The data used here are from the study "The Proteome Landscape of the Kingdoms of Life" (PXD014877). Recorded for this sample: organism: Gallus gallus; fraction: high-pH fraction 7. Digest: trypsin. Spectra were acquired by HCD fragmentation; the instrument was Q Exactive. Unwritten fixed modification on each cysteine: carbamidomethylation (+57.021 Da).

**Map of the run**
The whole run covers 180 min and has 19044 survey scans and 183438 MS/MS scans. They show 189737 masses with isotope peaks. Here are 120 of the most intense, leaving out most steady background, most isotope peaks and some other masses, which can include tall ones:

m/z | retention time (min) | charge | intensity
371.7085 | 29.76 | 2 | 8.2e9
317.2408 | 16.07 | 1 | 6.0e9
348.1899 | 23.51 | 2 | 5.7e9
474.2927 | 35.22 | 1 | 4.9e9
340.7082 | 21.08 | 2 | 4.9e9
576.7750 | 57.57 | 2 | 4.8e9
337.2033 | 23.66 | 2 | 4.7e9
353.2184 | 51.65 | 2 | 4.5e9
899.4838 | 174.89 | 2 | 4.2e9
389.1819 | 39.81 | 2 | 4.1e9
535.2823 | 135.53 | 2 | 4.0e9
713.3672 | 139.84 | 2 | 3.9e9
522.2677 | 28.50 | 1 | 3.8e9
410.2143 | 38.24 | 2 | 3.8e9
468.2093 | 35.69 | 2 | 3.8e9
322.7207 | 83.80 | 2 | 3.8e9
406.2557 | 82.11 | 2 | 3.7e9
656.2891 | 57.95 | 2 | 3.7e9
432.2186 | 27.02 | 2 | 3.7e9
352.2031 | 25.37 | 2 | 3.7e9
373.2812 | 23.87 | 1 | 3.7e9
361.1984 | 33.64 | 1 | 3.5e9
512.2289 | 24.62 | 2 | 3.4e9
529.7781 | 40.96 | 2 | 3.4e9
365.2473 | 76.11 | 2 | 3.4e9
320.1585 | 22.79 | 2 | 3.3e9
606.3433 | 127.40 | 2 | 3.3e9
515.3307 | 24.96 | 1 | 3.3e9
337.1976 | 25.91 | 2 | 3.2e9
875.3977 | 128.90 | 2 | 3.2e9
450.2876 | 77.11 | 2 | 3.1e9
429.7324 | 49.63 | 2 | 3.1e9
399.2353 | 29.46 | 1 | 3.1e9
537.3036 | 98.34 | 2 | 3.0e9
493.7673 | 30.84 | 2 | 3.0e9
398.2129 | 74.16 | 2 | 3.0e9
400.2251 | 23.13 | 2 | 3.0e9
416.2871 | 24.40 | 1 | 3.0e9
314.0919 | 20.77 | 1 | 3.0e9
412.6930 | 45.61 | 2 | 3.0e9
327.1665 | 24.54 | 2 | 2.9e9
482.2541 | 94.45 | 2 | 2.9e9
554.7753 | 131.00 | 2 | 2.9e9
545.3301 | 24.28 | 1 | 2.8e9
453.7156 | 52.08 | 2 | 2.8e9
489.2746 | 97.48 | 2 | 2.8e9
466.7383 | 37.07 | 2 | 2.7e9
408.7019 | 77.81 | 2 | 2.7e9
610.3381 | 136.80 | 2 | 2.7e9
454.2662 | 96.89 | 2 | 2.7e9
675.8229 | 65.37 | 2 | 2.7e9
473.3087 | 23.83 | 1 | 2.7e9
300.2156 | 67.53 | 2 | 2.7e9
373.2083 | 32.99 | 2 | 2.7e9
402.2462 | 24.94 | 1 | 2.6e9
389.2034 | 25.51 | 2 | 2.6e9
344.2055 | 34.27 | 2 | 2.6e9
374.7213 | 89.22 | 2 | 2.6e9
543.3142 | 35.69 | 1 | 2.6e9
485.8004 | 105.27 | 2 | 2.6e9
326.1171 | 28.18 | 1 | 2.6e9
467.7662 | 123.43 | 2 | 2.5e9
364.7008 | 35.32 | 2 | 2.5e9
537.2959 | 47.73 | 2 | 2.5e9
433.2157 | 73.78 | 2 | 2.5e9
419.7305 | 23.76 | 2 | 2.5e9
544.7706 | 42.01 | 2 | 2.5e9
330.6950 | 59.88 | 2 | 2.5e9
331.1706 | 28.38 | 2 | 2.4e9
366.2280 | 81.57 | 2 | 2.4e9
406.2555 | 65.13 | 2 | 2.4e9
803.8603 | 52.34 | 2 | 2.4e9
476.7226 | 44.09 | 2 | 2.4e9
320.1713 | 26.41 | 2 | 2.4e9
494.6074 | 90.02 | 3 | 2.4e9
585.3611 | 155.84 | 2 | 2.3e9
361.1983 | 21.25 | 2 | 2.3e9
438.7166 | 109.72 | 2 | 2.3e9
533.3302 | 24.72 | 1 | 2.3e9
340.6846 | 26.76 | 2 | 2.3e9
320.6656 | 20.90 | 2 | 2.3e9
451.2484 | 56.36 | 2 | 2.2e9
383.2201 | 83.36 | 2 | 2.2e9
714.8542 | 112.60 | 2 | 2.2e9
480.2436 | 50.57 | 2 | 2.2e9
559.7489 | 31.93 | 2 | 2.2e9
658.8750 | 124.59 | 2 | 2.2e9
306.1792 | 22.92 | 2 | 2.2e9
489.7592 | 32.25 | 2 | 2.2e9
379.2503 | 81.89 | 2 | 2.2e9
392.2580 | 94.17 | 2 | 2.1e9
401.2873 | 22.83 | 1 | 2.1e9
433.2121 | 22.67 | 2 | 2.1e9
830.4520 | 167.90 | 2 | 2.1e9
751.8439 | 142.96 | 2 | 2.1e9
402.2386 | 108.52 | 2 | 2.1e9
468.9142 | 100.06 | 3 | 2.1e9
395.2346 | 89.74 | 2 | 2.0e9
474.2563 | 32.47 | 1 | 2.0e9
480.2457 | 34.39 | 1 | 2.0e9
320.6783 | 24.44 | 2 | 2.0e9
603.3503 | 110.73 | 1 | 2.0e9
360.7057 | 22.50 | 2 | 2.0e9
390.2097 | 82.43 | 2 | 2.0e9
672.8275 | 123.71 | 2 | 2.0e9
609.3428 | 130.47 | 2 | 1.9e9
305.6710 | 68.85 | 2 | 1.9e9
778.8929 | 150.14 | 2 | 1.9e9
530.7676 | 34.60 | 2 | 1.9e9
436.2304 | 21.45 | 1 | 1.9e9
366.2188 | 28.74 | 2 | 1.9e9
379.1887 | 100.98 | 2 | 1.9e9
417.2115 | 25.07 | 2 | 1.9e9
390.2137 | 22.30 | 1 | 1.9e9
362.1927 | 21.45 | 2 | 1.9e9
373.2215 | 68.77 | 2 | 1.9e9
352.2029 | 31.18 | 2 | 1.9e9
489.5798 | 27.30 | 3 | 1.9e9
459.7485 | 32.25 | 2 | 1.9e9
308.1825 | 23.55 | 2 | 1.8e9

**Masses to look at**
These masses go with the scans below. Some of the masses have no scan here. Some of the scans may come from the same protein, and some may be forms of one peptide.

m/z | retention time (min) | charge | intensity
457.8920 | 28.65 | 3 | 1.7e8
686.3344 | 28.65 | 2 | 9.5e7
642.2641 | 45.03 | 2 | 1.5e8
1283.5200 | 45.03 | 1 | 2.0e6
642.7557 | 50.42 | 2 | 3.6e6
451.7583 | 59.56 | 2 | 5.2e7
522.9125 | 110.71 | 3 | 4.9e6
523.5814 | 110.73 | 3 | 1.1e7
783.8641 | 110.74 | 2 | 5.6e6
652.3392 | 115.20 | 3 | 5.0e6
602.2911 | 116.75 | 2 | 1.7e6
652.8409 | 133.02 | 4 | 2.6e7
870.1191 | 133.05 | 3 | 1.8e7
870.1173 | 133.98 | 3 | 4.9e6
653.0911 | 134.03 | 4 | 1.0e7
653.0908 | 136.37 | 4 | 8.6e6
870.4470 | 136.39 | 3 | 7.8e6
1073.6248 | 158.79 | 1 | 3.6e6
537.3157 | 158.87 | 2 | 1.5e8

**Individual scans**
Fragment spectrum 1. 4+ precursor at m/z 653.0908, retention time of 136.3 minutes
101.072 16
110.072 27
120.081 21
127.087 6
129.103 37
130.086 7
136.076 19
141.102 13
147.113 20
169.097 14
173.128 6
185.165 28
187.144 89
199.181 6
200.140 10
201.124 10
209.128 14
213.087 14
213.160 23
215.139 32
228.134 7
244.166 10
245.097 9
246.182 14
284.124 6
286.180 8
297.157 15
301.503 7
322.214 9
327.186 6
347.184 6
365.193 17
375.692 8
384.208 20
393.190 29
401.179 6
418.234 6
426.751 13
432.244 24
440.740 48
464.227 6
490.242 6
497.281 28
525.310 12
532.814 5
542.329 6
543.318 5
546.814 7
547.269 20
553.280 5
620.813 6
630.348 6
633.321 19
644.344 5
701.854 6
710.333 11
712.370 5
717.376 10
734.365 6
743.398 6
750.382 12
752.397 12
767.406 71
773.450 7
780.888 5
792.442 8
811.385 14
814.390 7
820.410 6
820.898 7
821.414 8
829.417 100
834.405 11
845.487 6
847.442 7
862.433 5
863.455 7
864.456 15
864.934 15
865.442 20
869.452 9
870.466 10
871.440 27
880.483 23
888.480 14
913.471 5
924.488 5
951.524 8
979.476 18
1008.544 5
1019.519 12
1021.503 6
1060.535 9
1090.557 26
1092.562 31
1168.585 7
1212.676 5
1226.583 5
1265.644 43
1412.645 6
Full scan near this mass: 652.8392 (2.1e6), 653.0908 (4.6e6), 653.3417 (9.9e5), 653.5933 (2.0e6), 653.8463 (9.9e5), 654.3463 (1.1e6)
Peptide call: KPADLQNLAPGTHPPFITYN(+0.98)GEVK selected as M+1
How sure: 0.85
Also possible: something unlisted (0.15)
Ions assigned: 101.072 imm. Q; 110.072 imm. H; 120.081 imm. F; 129.103 y1-H2O; 130.086 y1-NH3; 136.076 imm. Y; 141.102 internal PA-CO; 147.113 y1; 169.097 internal PA; 187.144 internal IT-CO; 200.140 internal NL-CO; 209.128 b2-NH3; 215.139 internal IT; 228.134 internal NL; 246.182 y2; 284.124 internal PAD; 327.186 b6++; 375.692 b7-NH3++; 384.208 b7++; 393.190 internal PGTH; 432.244 y4; 440.740 b8++; 490.242 internal PGTHP; 525.310 b5; 547.269 y5; 553.280 y15+++; 620.813 y23++++; 633.321 y11++; 701.854 y12++; 710.333 y6; 712.370 b14-NH3++; 750.382 b7-NH3; 767.406 b7; 780.888 y14++; 811.385 y7; 820.410 y15-H2O++; 820.898 y15-NH3++; 821.414 b23+++; 829.417 y15++; 863.455 b8-NH3; 864.456 b8-NH3 isotope; 864.934 y16++; 865.442 y16++ isotope; 880.483 b8; 951.524 b9; 1090.557 y20-NH3++; 1168.585 y10; 1265.644 y11

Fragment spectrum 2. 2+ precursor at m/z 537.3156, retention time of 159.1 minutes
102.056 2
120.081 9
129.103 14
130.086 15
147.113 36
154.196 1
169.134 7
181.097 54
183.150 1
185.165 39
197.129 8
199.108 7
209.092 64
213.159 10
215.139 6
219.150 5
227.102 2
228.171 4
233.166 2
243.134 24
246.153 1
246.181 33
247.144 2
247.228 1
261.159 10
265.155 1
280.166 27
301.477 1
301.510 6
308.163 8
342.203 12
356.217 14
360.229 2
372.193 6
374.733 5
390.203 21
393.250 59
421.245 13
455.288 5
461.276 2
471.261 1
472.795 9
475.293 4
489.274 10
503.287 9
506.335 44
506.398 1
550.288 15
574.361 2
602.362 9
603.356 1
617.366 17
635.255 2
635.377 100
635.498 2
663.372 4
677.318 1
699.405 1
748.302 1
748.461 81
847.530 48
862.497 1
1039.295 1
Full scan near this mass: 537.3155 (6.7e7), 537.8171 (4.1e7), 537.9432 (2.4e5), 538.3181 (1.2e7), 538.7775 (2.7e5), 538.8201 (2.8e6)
Peptide call: EPVIELFVK
How sure: 0.99
Ions assigned: 102.056 a1; 120.081 imm. F; 129.103 y1-H2O; 130.086 y1-NH3; 147.113 y1; 169.134 internal PV-CO; 185.165 internal VI-CO; 197.129 internal PV; 199.108 a2; 209.092 b2-H2O; 213.159 internal VI; 215.139 internal IE-CO; 219.150 internal FV-CO; 227.102 b2; 228.171 y2-H2O; 233.166 internal LF-CO; 243.134 internal IE; 246.181 y2; 247.144 internal FV; 261.159 internal LF; 308.163 b3-H2O; 342.203 internal VIE; 356.217 internal IEL; 360.229 internal LFV; 372.193 internal ELF-H2O; 374.733 y6++; 390.203 internal ELF; 393.250 y3; 421.245 b4-H2O; 455.288 internal VIEL; 472.795 y8++; 489.274 internal ELFV; 503.287 internal IELF; 506.335 y4; 550.288 b5-H2O; 617.366 y5-H2O; 635.377 y5; 663.372 b6-H2O; 699.405 internal PVIELF; 748.461 y6; 847.530 y7

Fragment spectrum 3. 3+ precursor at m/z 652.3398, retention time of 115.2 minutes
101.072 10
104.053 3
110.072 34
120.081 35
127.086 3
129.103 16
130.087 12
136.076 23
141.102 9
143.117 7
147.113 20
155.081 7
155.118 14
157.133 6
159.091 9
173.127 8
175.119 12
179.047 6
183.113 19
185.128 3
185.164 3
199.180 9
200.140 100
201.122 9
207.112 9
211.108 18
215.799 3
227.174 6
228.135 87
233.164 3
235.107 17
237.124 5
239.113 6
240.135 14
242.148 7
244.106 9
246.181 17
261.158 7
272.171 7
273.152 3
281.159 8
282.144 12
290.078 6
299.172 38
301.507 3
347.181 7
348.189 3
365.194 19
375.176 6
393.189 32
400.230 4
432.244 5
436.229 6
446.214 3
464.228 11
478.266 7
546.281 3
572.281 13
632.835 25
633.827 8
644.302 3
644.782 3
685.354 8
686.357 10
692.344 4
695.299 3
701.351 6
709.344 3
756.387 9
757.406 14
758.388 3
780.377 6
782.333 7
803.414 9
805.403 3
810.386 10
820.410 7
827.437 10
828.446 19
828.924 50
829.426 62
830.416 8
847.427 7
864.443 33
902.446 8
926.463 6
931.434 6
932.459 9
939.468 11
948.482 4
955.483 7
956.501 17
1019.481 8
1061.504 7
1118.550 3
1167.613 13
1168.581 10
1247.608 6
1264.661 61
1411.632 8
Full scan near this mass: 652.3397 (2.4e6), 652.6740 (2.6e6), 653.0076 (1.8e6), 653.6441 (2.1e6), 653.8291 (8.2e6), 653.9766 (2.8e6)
Peptide call: NLAPGTHPPFITYNGEVK
How sure: 0.99
Ions assigned: 110.072 imm. H; 120.081 imm. F; 127.086 internal PG-CO; 129.103 y1-H2O; 130.087 y1-NH3; 136.076 imm. Y; 147.113 y1; 155.081 internal PG; 157.133 internal LA-CO; 185.128 internal LA; 200.140 a2; 211.108 b2-NH3; 228.135 b2; 233.164 internal FI-CO; 239.113 internal TH; 246.181 y2; 261.158 internal FI; 281.159 b3-H2O; 282.144 b3-NH3; 299.172 b3; 393.189 internal PGTH; 432.244 y4; 546.281 y5; 632.835 y11++; 709.344 y6; 820.410 y15-NH3++; 828.924 y15++; 829.426 y15++ isotope; 864.443 y16++; 1167.613 y10; 1264.661 y11

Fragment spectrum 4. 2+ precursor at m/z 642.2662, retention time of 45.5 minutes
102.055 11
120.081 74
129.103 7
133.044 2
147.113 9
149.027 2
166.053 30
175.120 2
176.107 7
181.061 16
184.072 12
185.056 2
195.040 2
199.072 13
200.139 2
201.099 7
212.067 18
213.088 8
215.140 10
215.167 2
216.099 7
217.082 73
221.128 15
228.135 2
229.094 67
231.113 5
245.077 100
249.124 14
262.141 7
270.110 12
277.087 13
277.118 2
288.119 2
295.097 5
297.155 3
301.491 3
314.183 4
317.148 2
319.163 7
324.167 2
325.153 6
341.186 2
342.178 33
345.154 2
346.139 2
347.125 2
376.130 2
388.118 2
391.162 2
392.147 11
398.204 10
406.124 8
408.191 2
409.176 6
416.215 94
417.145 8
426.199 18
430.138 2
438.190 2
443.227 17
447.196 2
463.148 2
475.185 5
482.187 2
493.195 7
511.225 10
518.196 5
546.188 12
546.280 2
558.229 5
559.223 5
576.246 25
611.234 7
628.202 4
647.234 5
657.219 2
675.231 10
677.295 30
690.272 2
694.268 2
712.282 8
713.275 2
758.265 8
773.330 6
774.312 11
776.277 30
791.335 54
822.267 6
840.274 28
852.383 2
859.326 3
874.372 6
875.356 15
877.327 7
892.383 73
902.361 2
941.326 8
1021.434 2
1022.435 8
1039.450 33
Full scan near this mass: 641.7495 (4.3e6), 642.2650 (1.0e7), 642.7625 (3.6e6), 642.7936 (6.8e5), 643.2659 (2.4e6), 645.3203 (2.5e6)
Peptide call: DEFTNTCPGDK
How sure: 0.99
Ions assigned: 102.055 imm. E; 120.081 imm. F; 129.103 y1-H2O; 133.044 imm. C(cam); 147.113 y1; 216.099 internal TN; 217.082 a2; 221.128 internal FT-CO; 231.113 internal FT-H2O; 245.077 b2; 249.124 internal FT; 262.141 y2; 270.110 internal PGD; 277.118 internal EF; 317.148 internal TNT; 319.163 y3; 376.130 internal NTC; 392.147 b3; 398.204 y4-H2O; 416.215 y4; 430.138 internal CPGD; 475.185 b4-H2O; 493.195 b4; 511.225 y9-H2O++; 559.223 y5-NH3; 576.246 y5; 677.295 y6; 690.272 b6-H2O; 773.330 y7-H2O; 774.312 y7-NH3; 791.335 y7; 874.372 y8-H2O; 875.356 y8-NH3; 892.383 y8; 1021.434 y9-H2O; 1022.435 y9-NH3; 1039.450 y9

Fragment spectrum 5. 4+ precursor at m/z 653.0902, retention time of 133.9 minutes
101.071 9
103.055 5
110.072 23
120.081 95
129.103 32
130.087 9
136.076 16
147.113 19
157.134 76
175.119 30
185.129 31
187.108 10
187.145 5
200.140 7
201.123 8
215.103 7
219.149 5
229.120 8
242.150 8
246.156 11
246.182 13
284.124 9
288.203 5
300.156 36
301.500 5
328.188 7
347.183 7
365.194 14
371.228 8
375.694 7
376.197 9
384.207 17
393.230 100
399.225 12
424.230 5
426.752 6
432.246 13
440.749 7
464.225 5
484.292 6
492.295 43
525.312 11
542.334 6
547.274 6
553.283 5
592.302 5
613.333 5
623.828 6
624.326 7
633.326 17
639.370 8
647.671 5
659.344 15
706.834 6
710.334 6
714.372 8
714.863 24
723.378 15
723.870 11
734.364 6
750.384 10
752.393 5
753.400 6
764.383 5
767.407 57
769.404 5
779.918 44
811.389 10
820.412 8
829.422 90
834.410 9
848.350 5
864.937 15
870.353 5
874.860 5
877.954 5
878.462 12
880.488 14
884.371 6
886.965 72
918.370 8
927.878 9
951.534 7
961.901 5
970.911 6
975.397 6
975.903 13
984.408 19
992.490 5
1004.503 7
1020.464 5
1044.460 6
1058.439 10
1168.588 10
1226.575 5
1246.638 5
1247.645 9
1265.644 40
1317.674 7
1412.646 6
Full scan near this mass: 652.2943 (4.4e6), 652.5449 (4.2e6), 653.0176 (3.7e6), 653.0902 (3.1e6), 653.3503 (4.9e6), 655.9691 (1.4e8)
Peptide call: KPADLQNLAPGTHPPFITYN(+0.98)GEVK selected as M+1
How sure: 0.85
Also possible: something unlisted (0.15)
Ions assigned: 101.071 imm. Q; 110.072 imm. H; 120.081 imm. F; 129.103 y1-H2O; 130.087 y1-NH3; 136.076 imm. Y; 147.113 y1; 246.182 y2; 284.124 internal PAD; 300.156 internal ADL; 375.694 b7-NH3++; 376.197 b7-NH3++ isotope; 384.207 b7++; 432.246 y4; 440.749 b8++; 547.274 y5; 553.283 y15+++; 624.326 y11-H2O++; 633.326 y11++; 710.334 y6; 750.384 b7-NH3; 767.407 b7; 811.389 y7; 820.412 y15-H2O++; 829.422 y15++; 864.937 y16++; 880.488 b8; 951.534 b9; 1168.588 y10; 1247.645 y11-H2O; 1265.644 y11

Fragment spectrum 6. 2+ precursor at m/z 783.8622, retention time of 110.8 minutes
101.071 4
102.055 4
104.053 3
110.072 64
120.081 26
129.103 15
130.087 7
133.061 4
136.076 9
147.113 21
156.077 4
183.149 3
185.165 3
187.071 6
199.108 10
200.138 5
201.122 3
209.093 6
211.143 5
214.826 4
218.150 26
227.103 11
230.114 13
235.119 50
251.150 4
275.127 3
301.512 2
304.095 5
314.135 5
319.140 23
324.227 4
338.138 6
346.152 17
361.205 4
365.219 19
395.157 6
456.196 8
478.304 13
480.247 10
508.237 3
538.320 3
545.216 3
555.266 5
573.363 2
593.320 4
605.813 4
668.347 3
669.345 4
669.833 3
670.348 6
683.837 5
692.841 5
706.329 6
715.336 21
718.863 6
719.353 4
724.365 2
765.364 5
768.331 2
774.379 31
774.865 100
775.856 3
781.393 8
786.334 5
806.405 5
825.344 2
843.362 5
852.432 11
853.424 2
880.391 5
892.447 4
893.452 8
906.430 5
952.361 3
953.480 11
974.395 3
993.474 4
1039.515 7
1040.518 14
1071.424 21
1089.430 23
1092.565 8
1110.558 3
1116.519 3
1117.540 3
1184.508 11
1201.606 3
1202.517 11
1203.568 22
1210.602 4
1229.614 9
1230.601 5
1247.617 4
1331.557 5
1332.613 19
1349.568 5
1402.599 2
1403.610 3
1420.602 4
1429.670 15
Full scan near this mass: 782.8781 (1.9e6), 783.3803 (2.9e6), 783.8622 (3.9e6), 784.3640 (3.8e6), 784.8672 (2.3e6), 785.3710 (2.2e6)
Peptide call: HPESYTAGMDIFAK
How sure: 0.90
Ions assigned: 102.055 imm. E; 104.053 imm. M; 110.072 imm. H; 120.081 imm. F; 129.103 y1-H2O; 130.087 y1-NH3; 136.076 imm. Y; 147.113 y1; 199.108 internal PE-CO; 200.138 y2-H2O; 201.122 y2-NH3; 209.093 internal PE-H2O; 218.150 y2; 227.103 internal PE; 230.114 internal TAG; 235.119 b2; 304.095 internal GMD; 314.135 internal PES; 346.152 b3-H2O; 365.219 y3; 478.304 y4; 545.216 b10++; 593.320 y5; 706.329 y13-H2O++; 715.336 y13++; 724.365 y6; 768.331 b7-H2O; 774.865 p-H2O++; 781.393 y7; 786.334 b7; 825.344 b8-H2O; 843.362 b8; 852.432 y8; 953.480 y9; 974.395 b9; 1071.424 b10-H2O; 1089.430 b10; 1116.519 y10; 1184.508 b11-H2O; 1202.517 b11; 1203.568 y11; 1331.557 b12-H2O; 1332.613 y12; 1349.568 b12; 1402.599 b13-H2O; 1403.610 b13-H2O isotope; 1420.602 b13; 1429.670 y13

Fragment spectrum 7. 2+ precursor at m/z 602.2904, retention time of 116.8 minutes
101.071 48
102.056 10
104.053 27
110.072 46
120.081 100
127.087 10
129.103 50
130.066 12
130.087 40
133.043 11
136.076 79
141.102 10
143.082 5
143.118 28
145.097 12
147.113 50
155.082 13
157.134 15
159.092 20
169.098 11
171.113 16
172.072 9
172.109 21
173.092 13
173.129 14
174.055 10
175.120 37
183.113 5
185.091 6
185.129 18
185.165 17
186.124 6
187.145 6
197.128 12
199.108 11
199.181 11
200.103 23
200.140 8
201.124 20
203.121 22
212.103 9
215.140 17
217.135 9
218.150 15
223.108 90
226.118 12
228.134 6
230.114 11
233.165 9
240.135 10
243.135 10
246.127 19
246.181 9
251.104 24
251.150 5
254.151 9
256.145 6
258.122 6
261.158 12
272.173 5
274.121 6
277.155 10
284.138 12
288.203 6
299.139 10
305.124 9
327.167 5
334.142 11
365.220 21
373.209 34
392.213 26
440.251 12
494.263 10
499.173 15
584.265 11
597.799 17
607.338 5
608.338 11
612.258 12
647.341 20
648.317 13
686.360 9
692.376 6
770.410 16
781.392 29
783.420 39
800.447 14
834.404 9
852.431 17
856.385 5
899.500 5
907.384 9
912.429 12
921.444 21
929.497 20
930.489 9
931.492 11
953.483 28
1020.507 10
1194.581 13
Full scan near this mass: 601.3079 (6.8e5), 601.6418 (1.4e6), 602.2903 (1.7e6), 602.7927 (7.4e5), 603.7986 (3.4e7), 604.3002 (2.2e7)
Compared with scan 6, the neutral mass is about 363.14 Da lighter. Shared peaks include scan 6's y1, y2, y3, y7, y8 and y9.
Peptide call: SYTAGMDIFAK
How sure: 0.99
Ions assigned: 104.053 imm. M; 120.081 imm. F; 129.103 y1-H2O; 130.087 y1-NH3; 136.076 imm. Y; 147.113 y1; 200.140 y2-H2O; 201.124 y2-NH3; 212.103 internal TAG-H2O; 218.150 y2; 223.108 a2; 230.114 internal TAG; 251.104 b2; 334.142 b3-H2O; 365.220 y3; 781.392 y7; 852.431 y8; 953.483 y9

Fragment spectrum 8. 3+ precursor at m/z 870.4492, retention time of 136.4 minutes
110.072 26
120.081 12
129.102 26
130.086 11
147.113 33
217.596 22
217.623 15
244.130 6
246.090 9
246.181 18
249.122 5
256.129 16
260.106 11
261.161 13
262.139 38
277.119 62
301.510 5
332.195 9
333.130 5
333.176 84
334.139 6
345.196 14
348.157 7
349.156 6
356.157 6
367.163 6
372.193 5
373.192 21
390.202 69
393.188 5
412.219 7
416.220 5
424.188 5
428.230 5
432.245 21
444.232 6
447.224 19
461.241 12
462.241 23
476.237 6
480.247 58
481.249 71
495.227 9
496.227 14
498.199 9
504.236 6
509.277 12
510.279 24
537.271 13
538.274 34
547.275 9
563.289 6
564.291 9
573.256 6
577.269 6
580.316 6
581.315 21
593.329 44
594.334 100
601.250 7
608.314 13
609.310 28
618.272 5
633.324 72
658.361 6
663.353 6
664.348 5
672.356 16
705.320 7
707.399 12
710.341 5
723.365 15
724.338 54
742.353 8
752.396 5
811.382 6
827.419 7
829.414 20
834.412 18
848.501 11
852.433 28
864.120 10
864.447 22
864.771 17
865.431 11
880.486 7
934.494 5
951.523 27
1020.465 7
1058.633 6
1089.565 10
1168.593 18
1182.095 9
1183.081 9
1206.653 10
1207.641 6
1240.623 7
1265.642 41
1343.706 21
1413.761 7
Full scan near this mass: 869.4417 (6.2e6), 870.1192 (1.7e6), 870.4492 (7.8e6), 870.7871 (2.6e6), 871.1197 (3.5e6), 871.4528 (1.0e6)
Peptide call: KPADLQNLAPGTHPPFITYN(+0.98)GEVK selected as M+1
How sure: 0.70
Also possible: something unlisted (0.30)
Ions assigned: 110.072 imm. H; 120.081 imm. F; 129.102 y1-H2O; 130.086 y1-NH3; 147.113 y1; 246.181 y2; 256.129 internal PGT; 393.188 internal PGTH; 412.219 b4; 432.245 y4; 547.275 y5; 633.324 y11++; 663.353 b13-H2O++; 672.356 b13++; 710.341 y6; 811.382 y7; 827.419 y23+++; 829.414 y15++; 864.120 p-H2O+++; 864.447 p-NH3+++; 880.486 b8; 934.494 b9-NH3; 951.523 b9; 1168.593 y10; 1182.095 b22++; 1206.653 b12; 1240.623 y23++; 1265.642 y11; 1343.706 b13

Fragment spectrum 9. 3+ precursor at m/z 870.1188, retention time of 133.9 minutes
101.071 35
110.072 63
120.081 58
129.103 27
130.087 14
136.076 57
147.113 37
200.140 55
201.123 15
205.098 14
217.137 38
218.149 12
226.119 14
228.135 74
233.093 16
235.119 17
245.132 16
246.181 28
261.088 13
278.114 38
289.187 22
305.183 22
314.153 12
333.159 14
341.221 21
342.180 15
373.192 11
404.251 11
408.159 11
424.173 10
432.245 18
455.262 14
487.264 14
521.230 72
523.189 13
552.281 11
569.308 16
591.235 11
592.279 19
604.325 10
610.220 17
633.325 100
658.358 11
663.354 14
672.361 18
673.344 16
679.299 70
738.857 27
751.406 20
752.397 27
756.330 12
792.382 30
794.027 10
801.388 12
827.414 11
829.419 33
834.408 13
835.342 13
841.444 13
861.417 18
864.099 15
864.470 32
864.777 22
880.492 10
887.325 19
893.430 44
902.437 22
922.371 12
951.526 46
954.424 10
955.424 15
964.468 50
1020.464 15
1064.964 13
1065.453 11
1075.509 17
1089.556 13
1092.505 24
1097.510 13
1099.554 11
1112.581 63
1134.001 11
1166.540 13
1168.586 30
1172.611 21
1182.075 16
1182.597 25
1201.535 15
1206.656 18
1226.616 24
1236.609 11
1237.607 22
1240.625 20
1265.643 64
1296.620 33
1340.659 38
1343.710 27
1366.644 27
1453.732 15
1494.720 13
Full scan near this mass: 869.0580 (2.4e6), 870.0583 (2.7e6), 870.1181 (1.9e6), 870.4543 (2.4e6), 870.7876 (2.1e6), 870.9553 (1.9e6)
Compared with scan 3, the neutral mass is about 653.34 Da heavier. The peaks in common include that scan's y1, y2 and y4.
Peptide call: KPADLQNLAPGTHPPFITYN(+0.98)GEVK
How sure: 0.80
Also possible: something unlisted (0.20)
Ions assigned: 101.071 imm. Q; 110.072 imm. H; 120.081 imm. F; 129.103 y1-H2O; 130.087 y1-NH3; 136.076 imm. Y; 147.113 y1; 226.119 internal APG; 246.181 y2; 342.180 internal PPF; 432.245 y4; 633.325 y11++; 663.354 b13-H2O++; 672.361 b13++; 829.419 y15++; 880.492 b8; 951.526 b9; 1168.586 y10; 1182.075 b22++; 1206.656 b12; 1240.625 y23++; 1265.643 y11; 1343.710 b13

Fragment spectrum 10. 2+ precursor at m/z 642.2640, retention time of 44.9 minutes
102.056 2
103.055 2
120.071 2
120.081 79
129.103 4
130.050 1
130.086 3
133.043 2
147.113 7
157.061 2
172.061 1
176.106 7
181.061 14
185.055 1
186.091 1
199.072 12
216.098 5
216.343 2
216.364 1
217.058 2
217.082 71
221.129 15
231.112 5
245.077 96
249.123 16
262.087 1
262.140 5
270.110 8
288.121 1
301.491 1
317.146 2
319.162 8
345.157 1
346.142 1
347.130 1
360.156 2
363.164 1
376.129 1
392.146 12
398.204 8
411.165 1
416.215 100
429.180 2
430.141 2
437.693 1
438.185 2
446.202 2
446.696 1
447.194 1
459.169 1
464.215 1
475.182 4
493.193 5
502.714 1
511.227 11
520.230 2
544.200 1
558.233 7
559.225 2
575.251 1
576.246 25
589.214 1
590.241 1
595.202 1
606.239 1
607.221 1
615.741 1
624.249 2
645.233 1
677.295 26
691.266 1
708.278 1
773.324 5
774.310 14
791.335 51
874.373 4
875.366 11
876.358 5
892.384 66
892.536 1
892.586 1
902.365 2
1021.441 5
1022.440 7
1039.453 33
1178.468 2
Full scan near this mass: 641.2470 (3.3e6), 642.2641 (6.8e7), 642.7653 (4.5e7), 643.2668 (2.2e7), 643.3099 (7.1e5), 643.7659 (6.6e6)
Same precursor as scan 4. Recurring here: that scan's y2, y3, y4, y5, y6, y7, y8 and y9.
Peptide call: DEFTNTCPGDK
How sure: 0.99
Ions assigned: 102.056 imm. E; 120.081 imm. F; 129.103 y1-H2O; 130.086 y1-NH3; 133.043 imm. C(cam); 147.113 y1; 216.098 internal TN; 217.082 a2; 221.129 internal FT-CO; 231.112 internal FT-H2O; 245.077 b2; 249.123 internal FT; 262.087 internal TC; 262.140 y2; 270.110 internal PGD; 317.146 internal TNT; 319.162 y3; 345.157 internal FTN-H2O; 363.164 internal FTN; 376.129 internal NTC; 392.146 b3; 398.204 y4-H2O; 416.215 y4; 430.141 internal CPGD; 437.693 y8-H2O++; 438.185 y8-NH3++; 446.696 y8++; 447.194 y8++ isotope; 464.215 internal FTNT; 475.182 b4-H2O; 493.193 b4; 511.227 y9-H2O++; 520.230 y9++; 558.233 y5-H2O; 576.246 y5; 677.295 y6; 708.278 b6; 773.324 y7-H2O; 774.310 y7-NH3; 791.335 y7; 874.373 y8-H2O; 892.384 y8; 1021.441 y9-H2O; 1022.440 y9-H2O isotope; 1039.453 y9

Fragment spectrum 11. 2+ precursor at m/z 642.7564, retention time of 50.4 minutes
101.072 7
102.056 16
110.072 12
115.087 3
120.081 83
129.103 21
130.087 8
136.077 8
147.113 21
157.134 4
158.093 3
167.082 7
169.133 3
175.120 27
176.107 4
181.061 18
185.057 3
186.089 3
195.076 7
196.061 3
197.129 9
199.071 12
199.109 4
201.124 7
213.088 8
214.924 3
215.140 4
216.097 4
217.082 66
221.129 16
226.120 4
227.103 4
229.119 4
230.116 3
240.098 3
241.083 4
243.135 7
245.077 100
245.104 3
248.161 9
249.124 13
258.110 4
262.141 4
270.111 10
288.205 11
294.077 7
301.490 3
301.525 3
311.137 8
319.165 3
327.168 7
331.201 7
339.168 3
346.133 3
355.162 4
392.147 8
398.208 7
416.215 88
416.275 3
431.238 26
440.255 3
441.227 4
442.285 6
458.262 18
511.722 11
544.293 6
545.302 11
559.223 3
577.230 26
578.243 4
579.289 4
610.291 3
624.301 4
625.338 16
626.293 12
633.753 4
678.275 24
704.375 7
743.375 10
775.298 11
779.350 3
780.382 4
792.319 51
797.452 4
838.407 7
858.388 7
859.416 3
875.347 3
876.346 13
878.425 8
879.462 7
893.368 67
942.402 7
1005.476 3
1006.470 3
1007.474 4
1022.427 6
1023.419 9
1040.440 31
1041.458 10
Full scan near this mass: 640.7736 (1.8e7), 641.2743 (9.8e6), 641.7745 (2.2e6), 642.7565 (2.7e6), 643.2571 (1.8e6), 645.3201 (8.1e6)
Peptide call: no reliable match

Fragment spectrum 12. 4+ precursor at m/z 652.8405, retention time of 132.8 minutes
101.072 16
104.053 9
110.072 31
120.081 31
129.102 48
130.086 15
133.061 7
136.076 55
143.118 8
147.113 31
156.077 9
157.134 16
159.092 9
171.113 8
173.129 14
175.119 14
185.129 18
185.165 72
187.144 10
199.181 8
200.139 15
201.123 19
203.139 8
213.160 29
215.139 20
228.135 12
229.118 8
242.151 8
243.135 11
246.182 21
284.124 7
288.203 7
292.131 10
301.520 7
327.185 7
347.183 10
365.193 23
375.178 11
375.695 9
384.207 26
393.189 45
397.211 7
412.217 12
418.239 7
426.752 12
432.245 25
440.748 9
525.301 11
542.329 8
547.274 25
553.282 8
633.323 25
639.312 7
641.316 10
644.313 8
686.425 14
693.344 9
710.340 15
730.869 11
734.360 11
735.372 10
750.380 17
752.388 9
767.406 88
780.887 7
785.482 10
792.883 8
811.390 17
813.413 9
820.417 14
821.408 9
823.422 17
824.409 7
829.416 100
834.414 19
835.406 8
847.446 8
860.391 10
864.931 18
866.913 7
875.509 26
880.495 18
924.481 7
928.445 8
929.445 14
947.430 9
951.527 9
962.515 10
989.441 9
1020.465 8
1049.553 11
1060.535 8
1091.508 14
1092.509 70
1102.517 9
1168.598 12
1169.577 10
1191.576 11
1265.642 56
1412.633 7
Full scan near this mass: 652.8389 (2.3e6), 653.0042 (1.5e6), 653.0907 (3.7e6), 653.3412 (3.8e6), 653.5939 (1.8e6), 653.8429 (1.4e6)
Relative to scan 3, this peptide measures about 653.34 Da heavier. Recurring here: that scan's y1, y2 and y4.
Peptide call: KPADLQNLAPGTHPPFITYN(+0.98)GEVK
How sure: 0.99
Ions assigned: 101.072 imm. Q; 110.072 imm. H; 120.081 imm. F; 129.102 y1-H2O; 130.086 y1-NH3; 136.076 imm. Y; 147.113 y1; 157.134 internal LA-CO; 185.129 internal LA; 187.144 internal IT-CO; 200.139 internal NL-CO; 201.123 internal DL-CO; 215.139 internal IT; 228.135 internal NL; 229.118 internal DL; 242.151 internal LQ; 246.182 y2; 284.124 internal PAD; 327.185 b6++; 375.695 b7-NH3++; 384.207 b7++; 393.189 internal PGTH; 397.211 internal PADL; 412.217 b4; 432.245 y4; 440.748 b8++; 525.301 b5; 547.274 y5; 553.282 y15+++; 633.323 y11++; 639.312 internal PADLQN; 693.344 y12-NH3++; 710.340 y6; 750.380 b7-NH3; 752.388 y13++; 767.406 b7; 780.887 y14++; 811.390 y7; 820.417 y15-H2O++; 821.408 b23+++; 829.416 y15++; 864.931 y16++; 880.495 b8; 924.481 y8; 951.527 b9; 1168.598 y10; 1265.642 y11

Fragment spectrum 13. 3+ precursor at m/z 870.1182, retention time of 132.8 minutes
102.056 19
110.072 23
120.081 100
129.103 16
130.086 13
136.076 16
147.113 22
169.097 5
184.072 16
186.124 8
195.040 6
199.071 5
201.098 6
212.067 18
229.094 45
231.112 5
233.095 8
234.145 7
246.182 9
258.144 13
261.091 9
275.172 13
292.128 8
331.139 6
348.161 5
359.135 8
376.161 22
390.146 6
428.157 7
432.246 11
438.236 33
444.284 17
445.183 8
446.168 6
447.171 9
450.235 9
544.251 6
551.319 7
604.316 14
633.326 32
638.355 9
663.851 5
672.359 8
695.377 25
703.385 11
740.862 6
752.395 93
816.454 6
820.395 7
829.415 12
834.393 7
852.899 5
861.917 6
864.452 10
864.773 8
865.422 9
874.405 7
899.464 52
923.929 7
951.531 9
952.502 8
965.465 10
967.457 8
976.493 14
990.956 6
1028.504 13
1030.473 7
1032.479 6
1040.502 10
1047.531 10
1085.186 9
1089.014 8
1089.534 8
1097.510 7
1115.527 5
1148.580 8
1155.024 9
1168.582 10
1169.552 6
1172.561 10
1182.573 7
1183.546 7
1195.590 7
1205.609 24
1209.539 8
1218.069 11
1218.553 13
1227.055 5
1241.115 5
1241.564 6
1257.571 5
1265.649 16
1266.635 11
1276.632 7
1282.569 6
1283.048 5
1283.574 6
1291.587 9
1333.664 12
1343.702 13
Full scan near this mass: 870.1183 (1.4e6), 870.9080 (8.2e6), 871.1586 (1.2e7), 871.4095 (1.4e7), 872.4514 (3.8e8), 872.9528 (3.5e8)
Same neutral mass as scan 12, in a different charge state and at about the same time. Shared peaks include that scan's b9, y1, y2, y4, y10, y11, y11++ and y15++.
Peptide call: KPADLQNLAPGTHPPFITYN(+0.98)GEVK
How sure: 0.70
Also possible: something unlisted (0.30)
Ions assigned: 102.056 imm. E; 110.072 imm. H; 120.081 imm. F; 129.103 y1-H2O; 130.086 y1-NH3; 136.076 imm. Y; 147.113 y1; 246.182 y2; 432.246 y4; 633.326 y11++; 663.851 b13-NH3++; 672.359 b13++; 829.415 y15++; 864.452 p-NH3+++; 951.531 b9; 1168.582 y10; 1265.649 y11; 1343.702 b13

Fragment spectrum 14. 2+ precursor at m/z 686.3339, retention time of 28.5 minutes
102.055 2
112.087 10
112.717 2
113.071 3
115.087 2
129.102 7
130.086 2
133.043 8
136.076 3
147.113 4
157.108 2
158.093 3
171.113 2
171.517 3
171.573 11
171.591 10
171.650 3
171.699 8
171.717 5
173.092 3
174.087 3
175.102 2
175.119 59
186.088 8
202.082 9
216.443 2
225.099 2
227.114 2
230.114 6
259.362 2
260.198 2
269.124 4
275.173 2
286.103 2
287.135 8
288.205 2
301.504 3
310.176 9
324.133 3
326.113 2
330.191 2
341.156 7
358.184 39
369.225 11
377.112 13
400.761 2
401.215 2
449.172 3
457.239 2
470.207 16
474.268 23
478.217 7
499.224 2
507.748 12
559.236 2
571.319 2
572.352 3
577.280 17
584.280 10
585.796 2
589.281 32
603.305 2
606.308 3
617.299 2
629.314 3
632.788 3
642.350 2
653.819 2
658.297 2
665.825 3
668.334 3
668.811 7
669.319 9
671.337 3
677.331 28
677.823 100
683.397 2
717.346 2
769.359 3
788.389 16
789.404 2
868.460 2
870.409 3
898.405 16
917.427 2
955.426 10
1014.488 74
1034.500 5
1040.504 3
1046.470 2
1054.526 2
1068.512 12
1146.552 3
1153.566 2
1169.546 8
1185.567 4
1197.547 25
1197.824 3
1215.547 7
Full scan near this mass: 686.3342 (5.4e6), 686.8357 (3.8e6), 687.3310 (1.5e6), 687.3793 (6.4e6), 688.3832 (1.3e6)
Peptide call: NSRPEANEGLER
How sure: 0.99
Ions assigned: 102.055 imm. E; 112.087 imm. R-NH3; 157.108 y1-H2O; 158.093 y1-NH3; 171.113 internal GL; 174.087 a2; 175.119 y1; 186.088 internal AN; 202.082 b2; 287.135 y2-NH3; 330.191 a3; 341.156 b3-NH3; 358.184 b3; 457.239 y4-NH3; 474.268 y4; 478.217 b9++; 507.748 y9++; 577.280 y10-NH3++; 584.280 b5; 585.796 y10++; 603.305 y5; 629.314 y11++; 677.331 p-H2O++; 677.823 p-NH3++; 717.346 y6; 769.359 b7; 788.389 y7; 870.409 a8; 898.405 b8; 917.427 y8; 955.426 b9; 1014.488 y9; 1068.512 b10; 1153.566 y10-NH3; 1197.547 b11

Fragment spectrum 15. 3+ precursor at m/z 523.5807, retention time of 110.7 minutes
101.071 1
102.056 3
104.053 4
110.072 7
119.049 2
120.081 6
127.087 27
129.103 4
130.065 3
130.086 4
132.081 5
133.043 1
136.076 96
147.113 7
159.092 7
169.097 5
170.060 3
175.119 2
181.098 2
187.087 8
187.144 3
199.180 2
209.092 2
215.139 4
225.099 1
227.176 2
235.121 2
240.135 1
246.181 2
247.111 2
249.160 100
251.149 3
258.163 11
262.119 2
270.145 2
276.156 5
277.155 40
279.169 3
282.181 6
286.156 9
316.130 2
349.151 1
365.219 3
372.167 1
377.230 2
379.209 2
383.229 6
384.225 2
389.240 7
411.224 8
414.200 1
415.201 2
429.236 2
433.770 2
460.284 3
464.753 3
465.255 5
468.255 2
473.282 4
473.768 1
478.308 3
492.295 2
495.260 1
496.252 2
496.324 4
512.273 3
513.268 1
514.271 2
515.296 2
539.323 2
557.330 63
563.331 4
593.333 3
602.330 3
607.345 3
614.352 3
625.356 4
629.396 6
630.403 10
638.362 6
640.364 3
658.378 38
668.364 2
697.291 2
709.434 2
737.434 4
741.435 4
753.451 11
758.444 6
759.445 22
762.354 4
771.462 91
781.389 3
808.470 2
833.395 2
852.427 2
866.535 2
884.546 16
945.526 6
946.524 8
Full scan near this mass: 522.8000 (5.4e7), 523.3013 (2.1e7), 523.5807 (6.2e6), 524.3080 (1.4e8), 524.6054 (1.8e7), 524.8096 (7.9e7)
Peptide call: HPESYTAGMDIFAK selected as M+2
How sure: 0.45
Also possible: something unlisted (0.55)
Ions assigned: 102.056 imm. E; 104.053 imm. M; 110.072 imm. H; 120.081 imm. F; 129.103 y1-H2O; 130.086 y1-NH3; 136.076 imm. Y; 147.113 y1; 235.121 b2; 349.151 b6-H2O++; 365.219 y3; 478.308 y4; 593.333 y5; 697.291 b6-H2O; 781.389 y7; 852.427 y8

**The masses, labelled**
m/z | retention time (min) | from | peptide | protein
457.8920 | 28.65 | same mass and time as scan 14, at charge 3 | NSRPEANEGLER | CLIC4
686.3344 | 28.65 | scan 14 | NSRPEANEGLER | CLIC4
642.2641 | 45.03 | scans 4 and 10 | DEFTNTCPGDK | CLIC4
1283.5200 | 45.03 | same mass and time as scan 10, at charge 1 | DEFTNTCPGDK | CLIC4
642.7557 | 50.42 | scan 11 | unassigned | -
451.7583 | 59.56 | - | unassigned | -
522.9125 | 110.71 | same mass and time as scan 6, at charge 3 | HPESYTAGMDIFAK | CLIC4
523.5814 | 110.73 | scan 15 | HPESYTAGMDIFAK selected as M+2 (only a guess) | CLIC4, if the peptide is right
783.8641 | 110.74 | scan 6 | HPESYTAGMDIFAK | CLIC4
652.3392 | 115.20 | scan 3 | NLAPGTHPPFITYNGEVK | CLIC4
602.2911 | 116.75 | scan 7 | SYTAGMDIFAK | CLIC4
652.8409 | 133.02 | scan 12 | KPADLQNLAPGTHPPFITYN(+0.98)GEVK | CLIC4
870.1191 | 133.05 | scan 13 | KPADLQNLAPGTHPPFITYN(+0.98)GEVK (uncertain) | CLIC4, if the peptide is right
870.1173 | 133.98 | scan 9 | KPADLQNLAPGTHPPFITYN(+0.98)GEVK (uncertain) | CLIC4, if the peptide is right
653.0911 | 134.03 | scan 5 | KPADLQNLAPGTHPPFITYN(+0.98)GEVK selected as M+1 | CLIC4
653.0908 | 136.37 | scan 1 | KPADLQNLAPGTHPPFITYN(+0.98)GEVK selected as M+1 | CLIC4
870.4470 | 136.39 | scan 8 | KPADLQNLAPGTHPPFITYN(+0.98)GEVK selected as M+1 (uncertain) | CLIC4, if the peptide is right
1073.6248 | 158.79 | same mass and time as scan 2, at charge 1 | EPVIELFVK | CLIC4
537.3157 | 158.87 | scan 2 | EPVIELFVK | CLIC4

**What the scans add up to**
- Scans 1, 2, 3, 4, 5, 6, 7, 10, 12 and 14: 7 peptides of Chloride intracellular channel 4 (CLIC4, A0A8V0Z0D3). These scans cover residues 16-24, 123-146, 172-185, 192-203 and 289-299 of its 314 residues. Scans 8, 9, 13 and 15 may belong here too.